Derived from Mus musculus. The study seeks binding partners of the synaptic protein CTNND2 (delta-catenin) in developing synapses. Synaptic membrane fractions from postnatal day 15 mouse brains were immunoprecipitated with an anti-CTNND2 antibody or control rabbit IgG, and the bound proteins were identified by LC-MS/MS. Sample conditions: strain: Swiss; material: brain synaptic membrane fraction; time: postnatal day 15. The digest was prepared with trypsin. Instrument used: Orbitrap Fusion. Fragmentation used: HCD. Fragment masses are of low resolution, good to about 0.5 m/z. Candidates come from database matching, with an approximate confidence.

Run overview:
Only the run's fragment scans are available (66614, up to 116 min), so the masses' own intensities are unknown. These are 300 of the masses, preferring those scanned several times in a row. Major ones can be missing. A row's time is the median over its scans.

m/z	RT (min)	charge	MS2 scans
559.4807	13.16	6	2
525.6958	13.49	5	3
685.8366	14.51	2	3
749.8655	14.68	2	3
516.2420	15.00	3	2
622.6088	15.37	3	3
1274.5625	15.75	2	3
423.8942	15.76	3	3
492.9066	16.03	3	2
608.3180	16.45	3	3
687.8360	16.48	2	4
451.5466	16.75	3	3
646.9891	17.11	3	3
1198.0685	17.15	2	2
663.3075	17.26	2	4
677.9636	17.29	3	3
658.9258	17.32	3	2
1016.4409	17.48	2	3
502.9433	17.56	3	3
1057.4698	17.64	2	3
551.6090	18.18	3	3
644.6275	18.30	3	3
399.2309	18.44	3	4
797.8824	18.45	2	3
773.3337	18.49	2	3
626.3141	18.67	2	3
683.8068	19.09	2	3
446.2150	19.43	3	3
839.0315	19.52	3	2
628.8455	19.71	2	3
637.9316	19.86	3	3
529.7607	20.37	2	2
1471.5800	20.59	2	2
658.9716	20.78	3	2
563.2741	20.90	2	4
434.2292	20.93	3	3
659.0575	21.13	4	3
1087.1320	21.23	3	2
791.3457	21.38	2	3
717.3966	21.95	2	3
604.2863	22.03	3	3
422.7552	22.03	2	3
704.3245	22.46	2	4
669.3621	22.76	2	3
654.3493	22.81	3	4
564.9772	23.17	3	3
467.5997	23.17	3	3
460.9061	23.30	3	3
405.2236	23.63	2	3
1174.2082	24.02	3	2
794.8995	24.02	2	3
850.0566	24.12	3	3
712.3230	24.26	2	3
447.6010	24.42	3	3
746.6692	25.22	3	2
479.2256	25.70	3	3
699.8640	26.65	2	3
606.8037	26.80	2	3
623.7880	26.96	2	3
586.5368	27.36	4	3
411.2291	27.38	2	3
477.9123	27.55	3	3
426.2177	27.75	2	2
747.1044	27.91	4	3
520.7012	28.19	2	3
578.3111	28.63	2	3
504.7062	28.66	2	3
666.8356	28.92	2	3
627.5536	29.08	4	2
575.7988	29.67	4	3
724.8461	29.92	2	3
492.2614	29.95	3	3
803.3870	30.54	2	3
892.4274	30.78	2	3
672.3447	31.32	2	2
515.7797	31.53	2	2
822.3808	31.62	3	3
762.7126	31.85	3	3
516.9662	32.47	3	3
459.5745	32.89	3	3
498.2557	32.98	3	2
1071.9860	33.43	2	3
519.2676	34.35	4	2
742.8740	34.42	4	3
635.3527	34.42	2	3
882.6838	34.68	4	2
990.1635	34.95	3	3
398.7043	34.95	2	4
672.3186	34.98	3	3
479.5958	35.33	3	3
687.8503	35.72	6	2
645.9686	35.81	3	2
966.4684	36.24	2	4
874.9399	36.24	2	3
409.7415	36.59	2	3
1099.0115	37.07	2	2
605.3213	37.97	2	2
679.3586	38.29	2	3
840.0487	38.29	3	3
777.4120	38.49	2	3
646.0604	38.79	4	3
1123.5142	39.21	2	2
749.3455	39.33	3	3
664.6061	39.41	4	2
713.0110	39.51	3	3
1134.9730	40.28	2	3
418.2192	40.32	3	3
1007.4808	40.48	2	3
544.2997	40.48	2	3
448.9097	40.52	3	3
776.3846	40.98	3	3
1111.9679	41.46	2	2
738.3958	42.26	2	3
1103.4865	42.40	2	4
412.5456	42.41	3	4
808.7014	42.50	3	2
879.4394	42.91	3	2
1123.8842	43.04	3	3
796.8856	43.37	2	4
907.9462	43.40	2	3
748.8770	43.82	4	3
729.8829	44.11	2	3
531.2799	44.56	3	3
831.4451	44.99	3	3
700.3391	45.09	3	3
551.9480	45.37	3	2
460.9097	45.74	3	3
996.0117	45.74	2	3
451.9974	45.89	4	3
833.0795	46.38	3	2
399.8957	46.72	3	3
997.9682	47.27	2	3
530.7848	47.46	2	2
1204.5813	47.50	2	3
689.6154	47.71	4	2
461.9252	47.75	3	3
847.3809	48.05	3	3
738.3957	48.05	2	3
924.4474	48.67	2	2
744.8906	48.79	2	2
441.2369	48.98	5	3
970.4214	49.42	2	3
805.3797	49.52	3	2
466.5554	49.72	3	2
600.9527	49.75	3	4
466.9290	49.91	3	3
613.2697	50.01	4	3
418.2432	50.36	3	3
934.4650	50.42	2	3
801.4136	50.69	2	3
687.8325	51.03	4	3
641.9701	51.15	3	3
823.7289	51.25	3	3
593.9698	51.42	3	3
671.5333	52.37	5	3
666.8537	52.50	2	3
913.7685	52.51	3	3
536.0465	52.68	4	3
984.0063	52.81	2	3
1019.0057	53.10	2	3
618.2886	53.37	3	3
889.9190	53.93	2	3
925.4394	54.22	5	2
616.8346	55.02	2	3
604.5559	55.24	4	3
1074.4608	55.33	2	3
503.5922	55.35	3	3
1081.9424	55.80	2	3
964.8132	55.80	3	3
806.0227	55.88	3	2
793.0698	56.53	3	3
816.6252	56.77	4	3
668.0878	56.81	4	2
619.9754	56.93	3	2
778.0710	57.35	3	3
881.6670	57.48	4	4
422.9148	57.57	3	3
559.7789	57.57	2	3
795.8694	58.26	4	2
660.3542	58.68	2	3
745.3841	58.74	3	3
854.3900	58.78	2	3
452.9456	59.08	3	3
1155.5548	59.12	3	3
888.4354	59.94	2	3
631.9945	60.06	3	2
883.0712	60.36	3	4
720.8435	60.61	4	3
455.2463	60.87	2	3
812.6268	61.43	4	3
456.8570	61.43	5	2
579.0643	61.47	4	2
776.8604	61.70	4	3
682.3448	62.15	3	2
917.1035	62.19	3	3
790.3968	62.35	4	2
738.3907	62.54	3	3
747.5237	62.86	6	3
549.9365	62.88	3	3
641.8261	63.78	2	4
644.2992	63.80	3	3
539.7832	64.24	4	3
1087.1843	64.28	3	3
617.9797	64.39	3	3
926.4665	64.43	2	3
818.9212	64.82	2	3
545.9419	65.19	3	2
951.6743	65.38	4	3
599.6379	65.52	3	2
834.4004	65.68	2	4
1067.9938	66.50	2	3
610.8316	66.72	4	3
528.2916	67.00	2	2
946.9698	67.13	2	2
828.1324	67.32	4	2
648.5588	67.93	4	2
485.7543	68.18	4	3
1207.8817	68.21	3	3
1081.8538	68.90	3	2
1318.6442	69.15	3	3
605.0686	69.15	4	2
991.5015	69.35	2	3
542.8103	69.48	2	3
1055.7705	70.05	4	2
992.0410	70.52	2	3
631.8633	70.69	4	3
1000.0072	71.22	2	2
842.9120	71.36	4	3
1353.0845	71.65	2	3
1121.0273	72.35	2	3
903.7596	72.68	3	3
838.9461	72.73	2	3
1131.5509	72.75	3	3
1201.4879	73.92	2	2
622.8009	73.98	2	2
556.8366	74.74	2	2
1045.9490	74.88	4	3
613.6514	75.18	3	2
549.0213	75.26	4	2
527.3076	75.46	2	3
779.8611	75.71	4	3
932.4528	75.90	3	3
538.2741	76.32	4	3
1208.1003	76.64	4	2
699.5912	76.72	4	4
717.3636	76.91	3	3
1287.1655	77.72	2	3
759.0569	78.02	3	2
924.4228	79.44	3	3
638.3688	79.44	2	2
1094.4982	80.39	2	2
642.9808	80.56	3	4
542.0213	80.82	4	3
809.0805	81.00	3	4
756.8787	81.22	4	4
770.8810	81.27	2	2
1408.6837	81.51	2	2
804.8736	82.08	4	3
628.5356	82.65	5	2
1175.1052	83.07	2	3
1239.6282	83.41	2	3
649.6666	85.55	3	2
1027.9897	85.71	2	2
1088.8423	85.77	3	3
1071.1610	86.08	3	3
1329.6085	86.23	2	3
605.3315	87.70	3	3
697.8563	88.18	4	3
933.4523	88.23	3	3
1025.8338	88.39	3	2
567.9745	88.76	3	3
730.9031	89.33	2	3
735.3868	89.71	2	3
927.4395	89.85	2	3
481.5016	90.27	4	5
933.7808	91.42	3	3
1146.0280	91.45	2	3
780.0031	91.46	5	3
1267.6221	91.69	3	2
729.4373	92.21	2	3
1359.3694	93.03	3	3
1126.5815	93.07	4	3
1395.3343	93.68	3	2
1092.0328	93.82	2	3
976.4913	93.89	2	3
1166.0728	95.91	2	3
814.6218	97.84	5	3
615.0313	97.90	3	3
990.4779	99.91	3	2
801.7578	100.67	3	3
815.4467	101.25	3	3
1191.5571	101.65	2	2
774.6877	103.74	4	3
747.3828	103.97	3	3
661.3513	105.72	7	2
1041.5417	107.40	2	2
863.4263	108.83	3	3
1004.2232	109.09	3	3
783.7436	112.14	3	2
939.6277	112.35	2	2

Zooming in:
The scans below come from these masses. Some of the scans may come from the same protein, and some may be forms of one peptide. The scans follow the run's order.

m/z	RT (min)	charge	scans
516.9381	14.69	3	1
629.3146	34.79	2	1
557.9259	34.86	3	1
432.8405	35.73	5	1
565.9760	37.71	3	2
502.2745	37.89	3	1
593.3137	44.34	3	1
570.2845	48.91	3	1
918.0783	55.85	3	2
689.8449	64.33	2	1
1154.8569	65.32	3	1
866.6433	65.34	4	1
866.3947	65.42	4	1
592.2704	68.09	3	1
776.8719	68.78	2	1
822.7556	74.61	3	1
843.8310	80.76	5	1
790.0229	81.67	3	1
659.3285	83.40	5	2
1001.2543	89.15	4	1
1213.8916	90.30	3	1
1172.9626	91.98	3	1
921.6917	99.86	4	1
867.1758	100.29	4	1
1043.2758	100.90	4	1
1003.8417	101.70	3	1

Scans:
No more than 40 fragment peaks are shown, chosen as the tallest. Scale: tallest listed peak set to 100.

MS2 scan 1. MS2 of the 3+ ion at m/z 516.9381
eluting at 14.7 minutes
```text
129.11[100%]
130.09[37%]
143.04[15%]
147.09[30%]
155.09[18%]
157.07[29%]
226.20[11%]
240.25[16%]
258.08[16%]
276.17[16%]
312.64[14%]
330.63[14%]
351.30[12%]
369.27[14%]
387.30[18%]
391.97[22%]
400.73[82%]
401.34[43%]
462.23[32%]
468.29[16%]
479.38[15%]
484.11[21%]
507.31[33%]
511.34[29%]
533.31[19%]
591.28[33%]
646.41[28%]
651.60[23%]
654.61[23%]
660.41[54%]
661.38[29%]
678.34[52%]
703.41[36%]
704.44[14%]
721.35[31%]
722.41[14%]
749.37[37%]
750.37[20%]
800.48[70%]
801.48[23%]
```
Peptide call: RGTFESAPGIKEEK
Chance of being right: 0.99
Alternatives: nothing close
Assignments:
129.11 → a1 or y1-H2O
147.09 → y1
276.17 → y2
400.73 → y7++
462.23 → b4
468.29 → b13+++
511.34 → prec-H2O+++
533.31 → y4
591.28 → b5
646.41 → y5
678.34 → b6
703.41 → y6
704.44 → y6 isotope
749.37 → b7
750.37 → b7 isotope
800.48 → y7
801.48 → y7 isotope

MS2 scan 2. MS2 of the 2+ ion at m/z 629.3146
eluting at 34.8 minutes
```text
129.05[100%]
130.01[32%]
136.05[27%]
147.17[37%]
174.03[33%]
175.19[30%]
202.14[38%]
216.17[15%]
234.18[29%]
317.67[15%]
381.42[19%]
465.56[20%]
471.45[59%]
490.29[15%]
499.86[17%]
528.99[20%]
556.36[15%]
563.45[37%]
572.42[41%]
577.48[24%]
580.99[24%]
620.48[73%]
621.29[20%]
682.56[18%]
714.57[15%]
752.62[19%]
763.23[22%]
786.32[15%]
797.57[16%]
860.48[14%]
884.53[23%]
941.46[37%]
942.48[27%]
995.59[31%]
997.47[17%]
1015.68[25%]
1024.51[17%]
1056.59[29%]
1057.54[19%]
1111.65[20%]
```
Peptide call: NSDGSFRIFSK
Chance of being right: 0.99
Alternatives: nothing close
Assignments:
129.05 → y1-H2O
147.17 → y1
174.03 → a2
202.14 → b2
216.17 → y2-H2O
234.18 → y2
381.42 → y3
471.45 → y8++
528.99 → y9++
556.36 → b10++
563.45 → y10-H2O++
572.42 → y10++
620.48 → prec-H2O++
797.57 → y6
860.48 → b8-NH3
884.53 → y7
941.46 → y8
942.48 → y8 isotope
1024.51 → b9
1056.59 → y9
1057.54 → y9 isotope
1111.65 → b10

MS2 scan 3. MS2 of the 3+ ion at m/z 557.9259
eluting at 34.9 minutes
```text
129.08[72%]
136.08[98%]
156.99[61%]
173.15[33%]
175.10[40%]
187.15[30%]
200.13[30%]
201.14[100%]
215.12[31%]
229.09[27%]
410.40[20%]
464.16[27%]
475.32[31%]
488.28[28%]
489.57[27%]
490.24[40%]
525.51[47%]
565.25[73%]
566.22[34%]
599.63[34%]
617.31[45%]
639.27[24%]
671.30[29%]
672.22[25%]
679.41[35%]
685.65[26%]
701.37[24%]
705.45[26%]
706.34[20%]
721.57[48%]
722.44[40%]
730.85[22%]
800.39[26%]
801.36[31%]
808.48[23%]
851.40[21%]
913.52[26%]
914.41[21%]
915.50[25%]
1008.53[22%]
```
Peptide call: KGLGEDTYSGVTDCAR
Chance of being right: 0.90
Alternatives: nothing close
Assignments:
136.08 → Y immonium
175.10 → y1
229.09 → y2-NH3
464.16 → y4
565.25 → y5
566.22 → y5 isotope
701.37 → b7
721.57 → y7
808.48 → y8
1008.53 → b10

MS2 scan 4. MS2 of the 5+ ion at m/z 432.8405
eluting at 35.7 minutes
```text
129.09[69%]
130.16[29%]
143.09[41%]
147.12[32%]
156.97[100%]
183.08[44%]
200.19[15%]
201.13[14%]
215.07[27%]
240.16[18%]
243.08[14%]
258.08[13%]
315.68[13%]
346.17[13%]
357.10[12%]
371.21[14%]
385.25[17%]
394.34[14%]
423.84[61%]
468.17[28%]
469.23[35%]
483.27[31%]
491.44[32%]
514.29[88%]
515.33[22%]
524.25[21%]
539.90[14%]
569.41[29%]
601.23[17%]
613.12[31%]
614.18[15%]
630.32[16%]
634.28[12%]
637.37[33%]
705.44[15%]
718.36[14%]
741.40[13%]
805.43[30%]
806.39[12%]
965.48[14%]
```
Peptide call: LKEHDQDVLVLEKVPAGNR
Chance of being right: 0.90
Alternatives: nothing close
Assignments:
156.97 → y1-H2O
346.17 → y3
371.21 → b3
483.27 → b8++
514.29 → y5
515.33 → y5 isotope
539.90 → b9++
613.12 → y6
614.18 → y6 isotope
705.44 → y13++
741.40 → y7
965.48 → b8

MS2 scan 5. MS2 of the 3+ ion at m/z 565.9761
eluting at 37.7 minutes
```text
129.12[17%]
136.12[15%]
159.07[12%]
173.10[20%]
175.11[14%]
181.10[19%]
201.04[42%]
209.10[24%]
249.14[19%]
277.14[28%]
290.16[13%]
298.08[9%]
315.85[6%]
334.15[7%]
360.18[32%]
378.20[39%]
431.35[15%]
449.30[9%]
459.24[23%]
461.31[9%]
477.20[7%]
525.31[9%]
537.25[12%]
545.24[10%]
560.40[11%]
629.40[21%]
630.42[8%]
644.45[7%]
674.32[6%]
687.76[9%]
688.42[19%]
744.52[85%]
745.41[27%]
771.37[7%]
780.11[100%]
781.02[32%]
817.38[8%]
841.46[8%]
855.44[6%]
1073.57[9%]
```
Peptide call: HAIMRSPQMVSAIVR
Chance of being right: 0.99
Alternatives: nothing close
Assignments:
175.11 → y1
181.10 → a2
209.10 → b2
459.24 → y12+++
461.31 → b8++
545.24 → y5
644.45 → y6
687.76 → y12++
744.52 → y13++
780.11 → y14++

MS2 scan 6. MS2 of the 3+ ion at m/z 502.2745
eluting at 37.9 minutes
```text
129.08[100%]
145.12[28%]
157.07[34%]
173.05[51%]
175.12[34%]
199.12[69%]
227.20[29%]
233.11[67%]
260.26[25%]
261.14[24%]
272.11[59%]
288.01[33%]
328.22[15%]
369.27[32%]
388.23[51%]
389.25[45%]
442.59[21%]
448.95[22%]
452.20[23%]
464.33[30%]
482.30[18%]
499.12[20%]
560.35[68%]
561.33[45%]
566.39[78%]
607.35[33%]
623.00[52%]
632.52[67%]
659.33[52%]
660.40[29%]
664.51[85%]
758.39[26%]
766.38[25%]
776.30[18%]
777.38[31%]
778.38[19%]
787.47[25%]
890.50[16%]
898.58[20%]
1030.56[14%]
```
Peptide call: FLITGADQNRELK
Chance of being right: 0.99
Alternatives: nothing close
Assignments:
129.08 → y1-H2O
233.11 → a2
260.26 → y2
452.20 → y7++
566.39 → y10++
623.00 → y11++
659.33 → y5
660.40 → y5 isotope
787.47 → y6
1030.56 → y9

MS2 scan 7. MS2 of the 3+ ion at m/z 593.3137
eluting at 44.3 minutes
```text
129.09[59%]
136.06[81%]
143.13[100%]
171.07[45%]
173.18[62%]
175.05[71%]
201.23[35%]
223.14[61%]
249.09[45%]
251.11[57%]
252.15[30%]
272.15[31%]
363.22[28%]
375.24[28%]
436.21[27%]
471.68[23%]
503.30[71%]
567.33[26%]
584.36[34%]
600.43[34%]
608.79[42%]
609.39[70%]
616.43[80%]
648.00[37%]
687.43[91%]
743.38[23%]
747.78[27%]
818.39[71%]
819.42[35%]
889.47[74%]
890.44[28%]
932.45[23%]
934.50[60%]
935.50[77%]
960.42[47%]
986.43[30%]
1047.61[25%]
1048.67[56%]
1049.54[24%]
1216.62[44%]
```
Peptide call: SRLTSQSEAMALQSIR
Chance of being right: 0.90
Alternatives: nothing close
Assignments:
175.05 → y1
375.24 → y3
436.21 → b8-H2O++ or y8-H2O++
471.68 → b9-H2O++
503.30 → y4
616.43 → y5
687.43 → y6
743.38 → b7-NH3
818.39 → y7
819.42 → y7 isotope
889.47 → y8 or b8
932.45 → a9
960.42 → b9

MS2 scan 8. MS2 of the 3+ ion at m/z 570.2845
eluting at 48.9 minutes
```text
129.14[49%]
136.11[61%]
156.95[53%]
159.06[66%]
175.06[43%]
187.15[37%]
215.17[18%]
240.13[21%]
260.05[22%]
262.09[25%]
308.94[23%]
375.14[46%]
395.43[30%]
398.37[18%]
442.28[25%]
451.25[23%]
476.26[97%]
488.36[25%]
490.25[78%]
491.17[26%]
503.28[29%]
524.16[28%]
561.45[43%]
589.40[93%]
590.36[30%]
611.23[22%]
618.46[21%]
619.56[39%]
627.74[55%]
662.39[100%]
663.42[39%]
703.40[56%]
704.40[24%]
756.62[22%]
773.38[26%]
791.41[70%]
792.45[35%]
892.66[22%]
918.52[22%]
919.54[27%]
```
Peptide call: RDAFVNSQEWTLSR
Chance of being right: 0.99
Alternatives: nothing close
Assignments:
129.14 → a1
159.06 → W immonium
175.06 → y1
262.09 → y2
375.14 → y3
476.26 → y4
490.25 → b4
491.17 → b4 isotope
524.16 → b9++
589.40 → b5
590.36 → b5 isotope
662.39 → y5
663.42 → y5 isotope
703.40 → b6
704.40 → b6 isotope
773.38 → y6-H2O or b7-NH3
791.41 → y6
792.45 → y6 isotope
918.52 → b8
919.54 → y7

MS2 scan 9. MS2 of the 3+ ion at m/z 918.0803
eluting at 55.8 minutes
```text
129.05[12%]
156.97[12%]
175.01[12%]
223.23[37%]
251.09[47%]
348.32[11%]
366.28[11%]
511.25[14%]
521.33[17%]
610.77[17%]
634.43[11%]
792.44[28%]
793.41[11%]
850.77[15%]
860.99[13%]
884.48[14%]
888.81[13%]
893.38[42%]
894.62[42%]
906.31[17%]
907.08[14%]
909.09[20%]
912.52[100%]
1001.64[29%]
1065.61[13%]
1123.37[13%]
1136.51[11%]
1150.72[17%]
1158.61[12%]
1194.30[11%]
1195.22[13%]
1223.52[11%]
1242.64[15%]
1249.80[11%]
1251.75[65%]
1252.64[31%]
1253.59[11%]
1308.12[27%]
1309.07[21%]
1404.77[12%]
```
Peptide call: HLDACE(-18.01)TM(+15.99)GNATAICSDKTGTLTMNR
Chance of being right: 0.30
Alternatives: HLDACET(-18.01)M(+15.99)GNATAICSDKTGTLTMNR, probability 0.25; HLDACETM(+15.99)GNAT(-18.01)AICSDKTGTLTMNR, probability 0.15; HLDACETM(+15.99)GNATAICS(-18.01)DKTGTLTMNR, probability 0.05
Assignments for the first candidate:
175.01 → y1
223.23 → a2
251.09 → b2
348.32 → b3-H2O
366.28 → b3
511.25 → y9++
521.33 → y4
634.43 → y5
792.44 → y7
793.41 → y7 isotope
893.38 → y8
912.52 → prec-H2O+++
1123.37 → b11-H2O
1136.51 → y10
1194.30 → y23++
1223.52 → y11 or b24-H2O++
1242.64 → b12 or y24-H2O++
1251.75 → y24++
1308.12 → y25++

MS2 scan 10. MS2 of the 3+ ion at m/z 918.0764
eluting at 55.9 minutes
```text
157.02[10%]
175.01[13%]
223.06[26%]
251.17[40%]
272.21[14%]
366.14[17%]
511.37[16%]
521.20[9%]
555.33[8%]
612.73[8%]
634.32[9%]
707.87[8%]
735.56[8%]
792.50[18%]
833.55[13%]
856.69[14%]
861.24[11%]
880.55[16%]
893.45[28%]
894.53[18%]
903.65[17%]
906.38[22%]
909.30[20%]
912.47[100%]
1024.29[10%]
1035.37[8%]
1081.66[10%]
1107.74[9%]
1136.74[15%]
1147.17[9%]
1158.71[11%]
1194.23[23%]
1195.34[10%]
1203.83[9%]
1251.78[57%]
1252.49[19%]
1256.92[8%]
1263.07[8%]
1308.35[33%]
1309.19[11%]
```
Peptide call: HLDACETM(+15.99)GNATAICS(-18.01)DKTGTLTMNR
Chance of being right: 0.15
Alternatives: HLDACETM(+15.99)GNATAICSD(-18.01)KTGTLTMNR, probability 0.15
Assignments for the first candidate:
157.02 → y1-H2O
175.01 → y1
223.06 → a2
251.17 → b2
272.21 → y2-NH3
366.14 → b3
511.37 → y9++
521.20 → y4
612.73 → y18+++
634.32 → y5
735.56 → y6
792.50 → y7
893.45 → y8
894.53 → y8 isotope
912.47 → prec-H2O+++
1136.74 → y10
1158.71 → y22++
1194.23 → y23++
1251.78 → y24++
1308.35 → y25++ or y12

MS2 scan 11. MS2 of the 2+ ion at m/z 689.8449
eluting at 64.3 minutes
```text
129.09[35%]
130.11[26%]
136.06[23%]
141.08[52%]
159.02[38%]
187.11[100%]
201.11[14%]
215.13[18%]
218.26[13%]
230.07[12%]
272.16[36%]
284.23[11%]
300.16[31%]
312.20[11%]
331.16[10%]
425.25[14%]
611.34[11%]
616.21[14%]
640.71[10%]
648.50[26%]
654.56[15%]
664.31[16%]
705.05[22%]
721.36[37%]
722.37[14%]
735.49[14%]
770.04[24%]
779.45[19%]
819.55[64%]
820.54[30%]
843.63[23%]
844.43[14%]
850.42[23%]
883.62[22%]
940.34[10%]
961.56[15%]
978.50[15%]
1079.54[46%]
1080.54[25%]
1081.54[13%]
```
Peptide call: LWTQEGPAAFMK
Chance of being right: 0.99
Alternatives: nothing close
Assignments:
129.09 → y1-H2O
159.02 → W immonium
272.16 → a2
300.16 → b2
425.25 → y3
664.31 → y6
721.36 → y7
722.37 → y7 isotope
850.42 → y8
978.50 → y9
1079.54 → y10
1080.54 → y10 isotope

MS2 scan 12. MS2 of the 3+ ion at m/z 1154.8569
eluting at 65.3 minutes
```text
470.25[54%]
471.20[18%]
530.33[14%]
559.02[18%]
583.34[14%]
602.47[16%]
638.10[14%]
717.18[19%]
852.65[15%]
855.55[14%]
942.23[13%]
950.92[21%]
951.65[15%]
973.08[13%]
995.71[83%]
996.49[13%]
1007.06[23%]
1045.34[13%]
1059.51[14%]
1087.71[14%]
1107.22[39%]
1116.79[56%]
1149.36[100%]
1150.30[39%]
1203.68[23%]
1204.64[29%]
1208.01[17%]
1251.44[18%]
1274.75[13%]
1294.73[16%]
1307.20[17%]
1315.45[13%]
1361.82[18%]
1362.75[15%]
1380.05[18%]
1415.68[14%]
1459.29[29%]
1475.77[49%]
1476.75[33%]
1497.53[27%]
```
Peptide call: DSQDTSAEQSDHDDEVASLASASGGFGSKIPTPR
Chance of being right: 0.90
Alternatives: nothing close
Assignments:
470.25 → y4
471.20 → y4 isotope
530.33 → y10++ or b5-NH3
559.02 → y11++
583.34 → y5
602.47 → y12++
638.10 → y13++
717.18 → y15++
852.65 → y18++
855.55 → y8
973.08 → y29+++
1059.51 → y10
1087.71 → y32+++
1116.79 → y11
1203.68 → y12
1208.01 → y24++
1251.44 → y25++
1274.75 → y13
1315.45 → y26++
1361.82 → y14
1362.75 → y14 isotope
1380.05 → y27++
1497.53 → b30++

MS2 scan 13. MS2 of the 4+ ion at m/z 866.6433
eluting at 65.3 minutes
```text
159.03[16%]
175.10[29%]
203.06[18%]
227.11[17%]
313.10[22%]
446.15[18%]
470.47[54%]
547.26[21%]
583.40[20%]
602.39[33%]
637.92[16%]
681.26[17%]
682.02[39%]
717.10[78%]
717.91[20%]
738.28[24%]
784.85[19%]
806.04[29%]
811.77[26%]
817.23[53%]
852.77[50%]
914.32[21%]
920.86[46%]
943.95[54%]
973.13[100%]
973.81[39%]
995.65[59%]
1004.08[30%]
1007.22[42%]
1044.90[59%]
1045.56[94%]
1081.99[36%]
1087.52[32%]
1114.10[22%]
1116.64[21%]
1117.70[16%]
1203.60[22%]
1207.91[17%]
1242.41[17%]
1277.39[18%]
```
Peptide call: DSQDTSAEQSDHDDEVASLASASGGFGSKIPTPR with an M+1 precursor
Chance of being right: 0.99
Alternatives: nothing close
Assignments:
175.10 → y1
203.06 → b2
313.10 → b3-H2O
446.15 → b4
470.47 → y4
547.26 → b5
583.40 → y5
602.39 → y12++
637.92 → y13++
681.26 → y14++
717.10 → y15++
817.23 → y17++
852.77 → y18++
943.95 → y28+++
973.13 → y29+++
1044.90 → y31+++
1081.99 → y22++
1087.52 → y32+++
1116.64 → y11
1117.70 → y11 isotope
1203.60 → y12
1207.91 → y24++

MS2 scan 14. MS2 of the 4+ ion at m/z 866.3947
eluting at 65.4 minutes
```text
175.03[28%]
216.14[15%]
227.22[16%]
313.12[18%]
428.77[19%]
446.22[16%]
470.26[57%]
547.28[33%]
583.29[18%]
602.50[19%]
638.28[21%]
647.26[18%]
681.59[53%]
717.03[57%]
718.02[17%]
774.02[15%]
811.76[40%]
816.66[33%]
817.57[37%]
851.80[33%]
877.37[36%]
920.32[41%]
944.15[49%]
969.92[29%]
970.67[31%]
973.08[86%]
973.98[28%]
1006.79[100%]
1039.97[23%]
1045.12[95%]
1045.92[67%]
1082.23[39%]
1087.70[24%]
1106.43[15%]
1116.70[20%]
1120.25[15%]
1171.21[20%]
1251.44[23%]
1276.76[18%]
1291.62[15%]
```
The same neutral mass as scan 12, at another charge and at about the same time. Shared peaks include scan 12's y4, y5, y11, y12++, y15++, y25++, y29+++ and y32+++.
Peptide call: DSQDTSAEQSDHDDEVASLASASGGFGSKIPTPR
Chance of being right: 0.99
Alternatives: nothing close
Assignments:
175.03 → y1 or a2
313.12 → b3-H2O
446.22 → b4
470.26 → y4
547.28 → b5
583.29 → y5
602.50 → y12++
681.59 → y14++
717.03 → y15++
816.66 → y17++
877.37 → y26+++
920.32 → y27+++
944.15 → y28+++
973.08 → y29+++
1006.79 → y30+++
1045.12 → y31+++
1087.70 → y32+++
1116.70 → y11
1251.44 → y25++

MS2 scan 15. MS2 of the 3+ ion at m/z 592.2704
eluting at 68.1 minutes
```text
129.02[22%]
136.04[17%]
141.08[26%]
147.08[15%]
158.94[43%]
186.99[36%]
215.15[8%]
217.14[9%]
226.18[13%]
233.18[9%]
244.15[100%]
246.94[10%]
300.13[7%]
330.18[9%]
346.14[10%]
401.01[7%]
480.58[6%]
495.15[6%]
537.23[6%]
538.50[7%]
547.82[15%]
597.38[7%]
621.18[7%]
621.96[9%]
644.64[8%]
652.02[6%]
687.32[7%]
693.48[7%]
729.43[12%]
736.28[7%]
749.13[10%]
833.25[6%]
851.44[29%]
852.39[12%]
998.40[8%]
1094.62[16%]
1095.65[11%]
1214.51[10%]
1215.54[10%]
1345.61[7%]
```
Peptide call: GEMDTFPTFKFDDPK
Chance of being right: 0.99
Alternatives: nothing close
Assignments:
129.02 → y1-H2O
147.08 → y1
158.94 → a2
186.99 → b2
217.14 → b4++
226.18 → y2-H2O
244.15 → y2
300.13 → b3-H2O
547.82 → y9++
729.43 → y12++
749.13 → y6
1094.62 → y9
1095.65 → y9 isotope

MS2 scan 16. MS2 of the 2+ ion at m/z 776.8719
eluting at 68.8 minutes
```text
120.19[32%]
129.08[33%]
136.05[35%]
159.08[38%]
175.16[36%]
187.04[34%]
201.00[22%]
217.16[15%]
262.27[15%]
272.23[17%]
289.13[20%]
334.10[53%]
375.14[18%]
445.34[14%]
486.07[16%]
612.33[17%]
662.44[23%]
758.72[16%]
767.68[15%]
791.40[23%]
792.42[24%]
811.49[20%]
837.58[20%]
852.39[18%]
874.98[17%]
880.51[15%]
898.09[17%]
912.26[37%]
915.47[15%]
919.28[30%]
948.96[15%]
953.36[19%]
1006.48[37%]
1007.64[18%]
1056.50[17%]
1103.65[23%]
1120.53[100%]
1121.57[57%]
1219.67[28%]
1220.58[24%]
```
Relative to scan 8, this peptide measures about 156.10 Da lighter. The peaks in common include scan 8's y1, y2, y3, y5 and y6. Shifted by that mass: scan 8's b4 to 334.10 (b3 here).
Peptide call: DAFVNSQEWTLSR
Chance of being right: 0.99
Alternatives: nothing close
Assignments:
120.19 → F immonium
175.16 → y1
187.04 → b2
262.27 → y2
334.10 → b3
375.14 → y3
662.44 → y5
767.68 → prec-H2O++
791.40 → y6
1006.48 → y8
1007.64 → y8 isotope
1120.53 → y9
1121.57 → y9 isotope
1219.67 → y10
1220.58 → y10 isotope

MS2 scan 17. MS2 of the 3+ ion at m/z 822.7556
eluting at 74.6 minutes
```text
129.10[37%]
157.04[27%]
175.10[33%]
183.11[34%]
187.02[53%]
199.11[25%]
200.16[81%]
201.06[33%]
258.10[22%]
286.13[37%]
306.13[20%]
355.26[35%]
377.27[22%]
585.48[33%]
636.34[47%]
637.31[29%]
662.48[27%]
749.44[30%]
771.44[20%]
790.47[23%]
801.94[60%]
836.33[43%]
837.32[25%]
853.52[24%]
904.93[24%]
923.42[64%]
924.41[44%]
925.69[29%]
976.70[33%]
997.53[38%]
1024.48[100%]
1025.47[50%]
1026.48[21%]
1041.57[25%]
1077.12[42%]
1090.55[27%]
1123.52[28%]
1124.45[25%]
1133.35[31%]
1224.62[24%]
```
Peptide call: GEVSVALKEQQATVTSSIMQAMR with an M+2 precursor
Chance of being right: 0.98
Alternatives: nothing close
Assignments:
157.04 → y1-H2O
175.10 → y1
187.02 → b2
258.10 → a3
286.13 → b3
306.13 → y2
377.27 → y3
585.48 → b11++
636.34 → y5
662.48 → b13-H2O++
749.44 → y6
771.44 → b15++
836.33 → y7
837.32 → y7 isotope
904.93 → y16++
923.42 → y8
924.41 → y8 isotope
1024.48 → y9
1025.47 → y9 isotope
1041.57 → b10
1090.55 → y20++
1123.52 → y10
1124.45 → y10 isotope
1224.62 → y11

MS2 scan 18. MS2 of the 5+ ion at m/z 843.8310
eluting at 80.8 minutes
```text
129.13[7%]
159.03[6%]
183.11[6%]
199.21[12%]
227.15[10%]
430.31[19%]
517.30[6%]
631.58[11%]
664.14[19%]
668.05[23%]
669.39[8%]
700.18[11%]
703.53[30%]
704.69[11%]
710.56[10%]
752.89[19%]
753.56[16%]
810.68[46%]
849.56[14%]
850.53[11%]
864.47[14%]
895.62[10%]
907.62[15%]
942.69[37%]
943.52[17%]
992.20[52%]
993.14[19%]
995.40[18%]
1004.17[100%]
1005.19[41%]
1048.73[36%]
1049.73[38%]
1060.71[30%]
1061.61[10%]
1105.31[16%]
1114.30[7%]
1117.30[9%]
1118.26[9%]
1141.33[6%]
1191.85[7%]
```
Peptide call: GRSPGQLQRPTGVAVDTNGDIIVADYDNRWVSIFSPEGK
Chance of being right: 0.90
Alternatives: nothing close
Assignments:
129.13 → y1-H2O
159.03 → W immonium
430.31 → y4
517.30 → y5
631.58 → b19+++
668.05 → b13++
703.53 → b14++
710.56 → y12++
752.89 → b15++
810.68 → b16++
849.56 → y14++
864.47 → y8
942.69 → y16++
992.20 → y17++
995.40 → b20-H2O++ or b20-NH3++
1004.17 → b20++
1048.73 → y18++
1060.71 → b21++
1105.31 → y19++
1117.30 → b22++
1118.26 → b31+++

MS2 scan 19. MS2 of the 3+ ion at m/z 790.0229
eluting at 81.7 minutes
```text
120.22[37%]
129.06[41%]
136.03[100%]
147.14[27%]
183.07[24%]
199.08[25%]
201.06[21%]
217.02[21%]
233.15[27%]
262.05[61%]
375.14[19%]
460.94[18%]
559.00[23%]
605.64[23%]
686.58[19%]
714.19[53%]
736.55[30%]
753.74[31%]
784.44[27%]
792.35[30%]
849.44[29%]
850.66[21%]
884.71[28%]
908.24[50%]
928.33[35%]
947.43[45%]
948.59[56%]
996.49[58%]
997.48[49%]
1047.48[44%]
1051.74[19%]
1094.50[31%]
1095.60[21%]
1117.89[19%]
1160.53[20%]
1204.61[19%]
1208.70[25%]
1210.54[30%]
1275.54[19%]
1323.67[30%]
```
Peptide call: KPGADLSDYFNYGFNEDTWK with an M+1 precursor
Chance of being right: 0.90
Alternatives: nothing close
Assignments:
120.22 → F immonium
129.06 → y1-H2O
136.03 → Y immonium
147.14 → y1
686.58 → b12++
784.44 → b8
792.35 → y6
947.43 → b9
996.49 → y8
1094.50 → b10
1095.60 → b10 isotope
1208.70 → b11

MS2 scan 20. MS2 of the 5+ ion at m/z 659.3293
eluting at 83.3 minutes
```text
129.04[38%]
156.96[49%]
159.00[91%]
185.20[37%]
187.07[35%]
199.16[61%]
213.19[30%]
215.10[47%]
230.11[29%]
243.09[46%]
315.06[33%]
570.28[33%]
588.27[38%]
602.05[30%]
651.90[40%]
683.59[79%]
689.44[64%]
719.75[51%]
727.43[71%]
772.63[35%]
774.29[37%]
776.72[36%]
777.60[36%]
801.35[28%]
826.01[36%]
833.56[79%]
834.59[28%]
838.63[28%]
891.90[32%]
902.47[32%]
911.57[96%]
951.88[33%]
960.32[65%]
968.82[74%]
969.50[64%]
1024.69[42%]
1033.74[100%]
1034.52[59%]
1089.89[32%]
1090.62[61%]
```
Peptide call: TQAVGMWQVLLEDGVLNHVDQERHFQDK
Chance of being right: 0.90
Alternatives: nothing close
Assignments:
129.04 → y1-H2O
159.00 → W immonium
213.19 → b2-NH3
230.11 → b2
588.27 → b6
602.05 → y9++ or y15-H2O+++
689.44 → y17+++
774.29 → b7
833.56 → y13++
902.47 → b8
911.57 → y15++
968.82 → y16++ or b25+++
1033.74 → y17++
1089.89 → y18++

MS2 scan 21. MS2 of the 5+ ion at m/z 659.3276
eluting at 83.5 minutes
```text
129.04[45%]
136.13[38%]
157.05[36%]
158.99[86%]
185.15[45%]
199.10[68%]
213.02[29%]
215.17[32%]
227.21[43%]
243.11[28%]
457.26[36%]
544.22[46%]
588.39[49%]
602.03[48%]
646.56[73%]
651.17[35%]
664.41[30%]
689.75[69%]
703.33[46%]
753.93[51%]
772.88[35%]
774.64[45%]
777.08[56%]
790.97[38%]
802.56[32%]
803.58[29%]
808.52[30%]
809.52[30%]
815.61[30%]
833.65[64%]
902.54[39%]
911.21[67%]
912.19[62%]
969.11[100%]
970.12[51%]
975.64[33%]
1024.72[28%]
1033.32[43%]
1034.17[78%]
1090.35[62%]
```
The same precursor as scan 20 and at about the same time. Shared peaks include that scan's b6, b7, b8, y13++, y17+++ and y18++.
Peptide call: TQAVGMWQVLLEDGVLNHVDQERHFQDK
Chance of being right: 0.90
Alternatives: nothing close
Assignments:
158.99 → W immonium
213.02 → b2-NH3
457.26 → b5
588.39 → b6
646.56 → y16+++
689.75 → y17+++
774.64 → b7
777.08 → y12++
833.65 → y13++
902.54 → b8
969.11 → y16++
1024.72 → y17-H2O++
1090.35 → y18++

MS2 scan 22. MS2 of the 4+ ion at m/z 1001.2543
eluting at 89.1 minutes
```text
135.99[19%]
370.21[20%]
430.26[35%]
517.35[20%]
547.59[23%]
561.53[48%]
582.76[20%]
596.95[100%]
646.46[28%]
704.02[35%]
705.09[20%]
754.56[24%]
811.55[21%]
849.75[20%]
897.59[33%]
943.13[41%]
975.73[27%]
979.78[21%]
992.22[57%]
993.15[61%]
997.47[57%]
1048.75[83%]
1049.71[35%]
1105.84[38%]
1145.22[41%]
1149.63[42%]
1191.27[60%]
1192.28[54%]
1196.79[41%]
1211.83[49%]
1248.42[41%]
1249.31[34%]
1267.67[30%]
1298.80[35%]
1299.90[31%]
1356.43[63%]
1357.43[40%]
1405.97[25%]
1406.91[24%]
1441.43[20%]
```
Compared with scan 18, this peptide measures about 213.13 Da lighter. Recurring here: that scan's y4, y5, y14++, y17++ and y18++. Moved by the same mass, divided by the ion's charge: that scan's b13++ to 561.53 (b11++ here), b14++ to 596.95 (b12++ here), b16++ to 704.02 (b14++ here), b20++ to 897.59 (b18++ here).
Peptide call: SPGQLQRPTGVAVDTNGDIIVADYDNRWVSIFSPEGK
Chance of being right: 0.90
Alternatives: nothing close
Assignments:
135.99 → Y immonium
370.21 → b4
430.26 → y4
517.35 → y5
561.53 → b11++
596.95 → b12++
646.46 → b13++ or y6-H2O
704.02 → b14++
754.56 → b15++
811.55 → b16++
849.75 → y14++
897.59 → b18++
992.22 → y17++
1048.75 → y18++
1149.63 → y10
1191.27 → y21++
1211.83 → y33+++
1248.42 → y22++
1298.80 → y23++
1356.43 → y24++
1405.97 → y25++
1441.43 → y26++

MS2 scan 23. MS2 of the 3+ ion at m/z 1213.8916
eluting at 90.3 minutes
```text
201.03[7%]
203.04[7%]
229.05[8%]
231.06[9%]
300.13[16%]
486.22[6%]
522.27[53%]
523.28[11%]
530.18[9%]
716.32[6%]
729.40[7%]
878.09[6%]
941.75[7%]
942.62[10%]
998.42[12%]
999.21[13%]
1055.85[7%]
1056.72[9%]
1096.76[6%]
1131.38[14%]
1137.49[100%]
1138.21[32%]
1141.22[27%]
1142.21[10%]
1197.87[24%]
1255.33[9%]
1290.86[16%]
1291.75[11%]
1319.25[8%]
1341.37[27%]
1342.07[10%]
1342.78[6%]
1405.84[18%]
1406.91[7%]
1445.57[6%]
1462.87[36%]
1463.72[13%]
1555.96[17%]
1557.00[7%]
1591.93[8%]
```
Peptide call: TEPMAWNETADLGLDIGAQGEALGYRQDDPSYR
Chance of being right: 0.90
Alternatives: nothing close
Assignments:
203.04 → a2
231.06 → b2
300.13 → a3
522.27 → y4
523.28 → y4 isotope
530.18 → b5
716.32 → b6
878.09 → y15++
941.75 → y17++
998.42 → y18++ or b19-H2O++
1131.38 → b10
1137.49 → y31+++
1141.22 → y21++
1197.87 → y22++
1255.33 → y23++
1290.86 → y24++
1341.37 → y25++
1405.84 → y26++
1462.87 → y27++
1555.96 → y28++

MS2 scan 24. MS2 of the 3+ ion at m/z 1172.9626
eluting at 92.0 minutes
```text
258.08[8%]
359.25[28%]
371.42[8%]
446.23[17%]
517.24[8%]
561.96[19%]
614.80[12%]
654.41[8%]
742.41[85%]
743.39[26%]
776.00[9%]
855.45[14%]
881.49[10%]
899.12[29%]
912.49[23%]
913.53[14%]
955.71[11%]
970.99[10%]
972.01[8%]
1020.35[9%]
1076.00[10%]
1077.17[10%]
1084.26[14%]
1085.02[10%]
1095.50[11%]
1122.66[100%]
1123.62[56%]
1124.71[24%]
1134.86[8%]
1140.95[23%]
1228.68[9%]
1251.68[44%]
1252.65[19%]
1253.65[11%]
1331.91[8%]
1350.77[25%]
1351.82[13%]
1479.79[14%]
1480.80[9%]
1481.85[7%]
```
Peptide call: LISKGPGQVSTAASALSLDLQEVEPLGLPQASPSR
Chance of being right: 0.90
Alternatives: nothing close
Assignments:
359.25 → y3
446.23 → y4
517.24 → y5
561.96 → y11++
742.41 → y7
743.39 → y7 isotope
776.00 → b17-H2O++
855.45 → y8
899.12 → b19++
912.49 → y9
913.53 → y9 isotope
955.71 → b20++
1084.26 → b22++
1122.66 → y11
1123.62 → y11 isotope
1251.68 → y12
1252.65 → y12 isotope
1331.91 → b27++
1350.77 → y13
1351.82 → y13 isotope
1479.79 → y14
1480.80 → y14 isotope
1481.85 → b16

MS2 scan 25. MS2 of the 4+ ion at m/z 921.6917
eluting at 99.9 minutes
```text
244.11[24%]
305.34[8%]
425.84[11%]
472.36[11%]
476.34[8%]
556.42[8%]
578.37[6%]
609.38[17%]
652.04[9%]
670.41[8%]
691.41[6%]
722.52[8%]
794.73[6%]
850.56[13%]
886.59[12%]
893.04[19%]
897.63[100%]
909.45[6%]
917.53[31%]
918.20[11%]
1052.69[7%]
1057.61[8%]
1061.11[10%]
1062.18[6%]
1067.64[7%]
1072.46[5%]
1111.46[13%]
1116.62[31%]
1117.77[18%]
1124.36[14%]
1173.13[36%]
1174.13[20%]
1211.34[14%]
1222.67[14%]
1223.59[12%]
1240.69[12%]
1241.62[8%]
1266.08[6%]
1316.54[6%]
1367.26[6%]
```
Peptide call: RTSMGGT(+79.97)QQQFVEGVRMEEIVEGCTGALHILAR
Chance of being right: 0.35
Alternatives: RTS(+79.97)MGGTQQQFVEGVRMEEIVEGCTGALHILAR, probability 0.10; RT(+79.97)SMGGTQQQFVEGVRMEEIVEGCTGALHILAR, probability 0.05
Assignments for the first candidate:
305.34 → y5++
425.84 → y8++
472.36 → y4
476.34 → b4 or y9++
556.42 → y11++
578.37 → b10++
609.38 → y5
652.04 → b11++
670.41 → y13++
722.52 → y6
850.56 → y8
886.59 → y24+++
897.63 → prec-H3PO4++++
917.53 → prec-H2O++++
1057.61 → b10-H3PO4
1067.64 → b19-H3PO4++
1116.62 → b19++
1124.36 → b20-H3PO4++
1173.13 → b20++
1222.67 → b21++ or y12-H2O
1240.69 → y12
1241.62 → y12 isotope
1367.26 → b24++

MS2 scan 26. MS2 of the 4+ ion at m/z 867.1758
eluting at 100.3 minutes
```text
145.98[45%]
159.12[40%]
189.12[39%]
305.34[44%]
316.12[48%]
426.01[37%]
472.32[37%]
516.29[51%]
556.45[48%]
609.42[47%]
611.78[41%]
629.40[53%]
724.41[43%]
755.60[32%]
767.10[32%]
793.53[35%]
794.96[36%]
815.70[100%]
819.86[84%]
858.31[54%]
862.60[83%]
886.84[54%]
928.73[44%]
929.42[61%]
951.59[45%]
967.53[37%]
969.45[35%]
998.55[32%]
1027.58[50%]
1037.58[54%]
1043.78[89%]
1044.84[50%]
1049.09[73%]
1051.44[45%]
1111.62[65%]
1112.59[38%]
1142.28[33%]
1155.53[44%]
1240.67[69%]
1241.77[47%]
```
Peptide call: TSM(+15.99)GGTQQQFVEGVRMEEIVEGCTGALHILAR with an M+2 precursor
Chance of being right: 0.65
Alternatives: TSMGGTQQQFVEGVRM(+15.99)EEIVEGCTGALHILAR with an M+2 precursor, probability 0.25
Assignments for the first candidate:
189.12 → b2
305.34 → y5++
426.01 → y8++
472.32 → y4
556.45 → y11++
609.42 → y5
793.53 → y7
794.96 → y22+++
886.84 → y24+++
929.42 → y25+++
951.59 → y9
1043.78 → y29+++
1049.09 → y19++
1111.62 → y11
1142.28 → y21++
1240.67 → y12
1241.77 → y12 isotope

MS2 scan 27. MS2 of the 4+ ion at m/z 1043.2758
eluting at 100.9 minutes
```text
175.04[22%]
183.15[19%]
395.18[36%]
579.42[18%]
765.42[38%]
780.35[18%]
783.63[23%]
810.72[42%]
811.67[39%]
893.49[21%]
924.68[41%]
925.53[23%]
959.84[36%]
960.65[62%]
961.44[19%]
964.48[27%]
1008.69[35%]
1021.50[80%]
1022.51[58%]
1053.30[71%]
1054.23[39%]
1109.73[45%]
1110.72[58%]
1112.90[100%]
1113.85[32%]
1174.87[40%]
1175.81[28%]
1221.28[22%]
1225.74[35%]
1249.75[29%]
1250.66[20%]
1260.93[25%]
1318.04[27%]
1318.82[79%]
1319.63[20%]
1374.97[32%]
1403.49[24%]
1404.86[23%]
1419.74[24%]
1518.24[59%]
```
Peptide call: RLSVELTSSLFRTEPMAWN(+0.98)ETADLGLDIGAQGEALGYR with an M+2 precursor
Chance of being right: 0.55
Alternatives: RLSVELTSSLFRTEPMAWNETADLGLDIGAQGEALGYR with an M+3 precursor, probability 0.30
Assignments for the first candidate:
175.04 → y1
395.18 → y3
579.42 → y5
765.42 → y7
810.72 → b14++
893.49 → y8
924.68 → b16++
964.48 → y9
1021.50 → y10
1022.51 → y10 isotope
1053.30 → b18++
1110.72 → b19++
1174.87 → b20++
1221.28 → b34+++
1225.74 → b21++
1249.75 → y12
1250.66 → y12 isotope
1260.93 → b22++
1318.82 → b23++
1374.97 → b24++
1403.49 → b25++
1419.74 → y14
1518.24 → b27++

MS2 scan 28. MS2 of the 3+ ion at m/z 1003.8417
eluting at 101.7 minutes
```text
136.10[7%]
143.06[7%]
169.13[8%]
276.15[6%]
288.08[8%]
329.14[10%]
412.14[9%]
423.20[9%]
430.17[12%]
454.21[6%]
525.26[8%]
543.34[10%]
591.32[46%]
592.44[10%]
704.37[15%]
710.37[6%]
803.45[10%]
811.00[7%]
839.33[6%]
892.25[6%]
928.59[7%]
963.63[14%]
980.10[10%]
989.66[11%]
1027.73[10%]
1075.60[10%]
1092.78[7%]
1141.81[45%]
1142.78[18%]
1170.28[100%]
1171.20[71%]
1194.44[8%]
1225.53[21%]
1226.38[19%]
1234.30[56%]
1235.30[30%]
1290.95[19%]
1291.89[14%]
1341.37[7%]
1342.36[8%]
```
Peptide call: AAADTLQGPMQAAYREAFQSVVLPAFEK
Chance of being right: 0.99
Alternatives: nothing close
Assignments:
136.10 → Y immonium
143.06 → b2
276.15 → y2
329.14 → b4
412.14 → b5-H2O
423.20 → y3
430.17 → b5
525.26 → b6-H2O
543.34 → b6
591.32 → y5
592.44 → y5 isotope
704.37 → y6
710.37 → b8-H2O
803.45 → y7
811.00 → y14++
963.63 → y17++
989.66 → y9
1027.73 → y18++
1141.81 → y20++
1170.28 → y21++
1225.53 → y22-NH3++ or y22-H2O++
1234.30 → y22++
1290.95 → y23++
1341.37 → y24++

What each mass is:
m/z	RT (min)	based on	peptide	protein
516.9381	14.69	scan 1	RGTFESAPGIKEEK	Gprasp1
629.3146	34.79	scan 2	NSDGSFRIFSK	Atp2b1
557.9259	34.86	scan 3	KGLGEDTYSGVTDCAR	Slc25a18
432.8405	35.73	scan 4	LKEHDQDVLVLEKVPAGNR	Rapgef4
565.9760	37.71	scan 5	HAIMRSPQMVSAIVR	Ctnnb1
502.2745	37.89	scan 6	FLITGADQNRELK	Edc4
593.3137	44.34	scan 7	SRLTSQSEAMALQSIR	Agap1
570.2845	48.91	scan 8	RDAFVNSQEWTLSR	Agap1
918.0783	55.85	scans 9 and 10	HLDACE(-18.01)TM(+15.99)GNATAICSDKTGTLTMNR (only a guess)	Atp2b1 (or a close relative), if the peptide is right
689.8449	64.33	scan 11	LWTQEGPAAFMK	Slc25a18
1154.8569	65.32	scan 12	DSQDTSAEQSDHDDEVASLASASGGFGSKIPTPR	Edc4
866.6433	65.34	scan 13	DSQDTSAEQSDHDDEVASLASASGGFGSKIPTPR with an M+1 precursor	Edc4
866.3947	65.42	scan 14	DSQDTSAEQSDHDDEVASLASASGGFGSKIPTPR	Edc4
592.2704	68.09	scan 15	GEMDTFPTFKFDDPK	Atp5pf
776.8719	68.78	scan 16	DAFVNSQEWTLSR	Agap1
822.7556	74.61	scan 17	GEVSVALKEQQATVTSSIMQAMR with an M+2 precursor	Edc4
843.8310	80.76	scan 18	GRSPGQLQRPTGVAVDTNGDIIVADYDNRWVSIFSPEGK	Trim3
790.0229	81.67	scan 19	KPGADLSDYFNYGFNEDTWK with an M+1 precursor	Fip1l1
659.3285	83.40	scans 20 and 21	TQAVGMWQVLLEDGVLNHVDQERHFQDK	Rapgef4
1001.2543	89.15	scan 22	SPGQLQRPTGVAVDTNGDIIVADYDNRWVSIFSPEGK	Trim3
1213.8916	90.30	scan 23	TEPMAWNETADLGLDIGAQGEALGYRQDDPSYR	Ctnnb1
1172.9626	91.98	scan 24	LISKGPGQVSTAASALSLDLQEVEPLGLPQASPSR	Edc4
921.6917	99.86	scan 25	RTSMGGT(+79.97)QQQFVEGVRMEEIVEGCTGALHILAR (only a guess)	Ctnnb1, if the peptide is right
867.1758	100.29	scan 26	TSM(+15.99)GGTQQQFVEGVRMEEIVEGCTGALHILAR with an M+2 precursor (site uncertain)	Ctnnb1
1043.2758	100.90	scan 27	RLSVELTSSLFRTEPMAWN(+0.98)ETADLGLDIGAQGEALGYR with an M+2 precursor (uncertain)	Ctnnb1
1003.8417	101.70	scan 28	AAADTLQGPMQAAYREAFQSVVLPAFEK	Edc4

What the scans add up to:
- Scans 3 and 11: 2 peptides of Mitochondrial glutamate carrier 2 (Slc25a18, Q9DB41). These scans cover residues 259-274 and 276-287 of its 320 residues.
- Scans 4, 20 and 21: 2 peptides of Rap guanine nucleotide exchange factor 4 (Rapgef4, Q9EQZ6). These scans cover residues 256-283 and 467-485 of its 1011 residues.
- Scans 5, 23, 26 and 27: 4 peptides of Catenin beta-1 (Ctnnb1, Q02248). These scans cover residues 186-200, 551-582 and 673-717 of its 781 residues. Scan 25 may belong here too.
- Scans 6, 12, 13, 14, 17, 24 and 28: 5 peptides of Enhancer of mRNA-decapping protein 4 (Edc4, Q3UJB9). These scans cover residues 369-381, 696-730, 875-908, 1106-1133 and 1230-1252 of its 1406 residues.
- Scans 7, 8 and 16: 3 peptides of Arf-GAP with GTPase, ANK repeat and PH domain-containing protein 1 (Agap1, E9Q3K3). These scans cover residues 302-315 and 800-815 of its 1056 residues.
- Scans 18 and 22: 2 peptides of Tripartite motif-containing protein 3 (Trim3, Q9R1R2). These scans cover residues 527-565 of its 744 residues.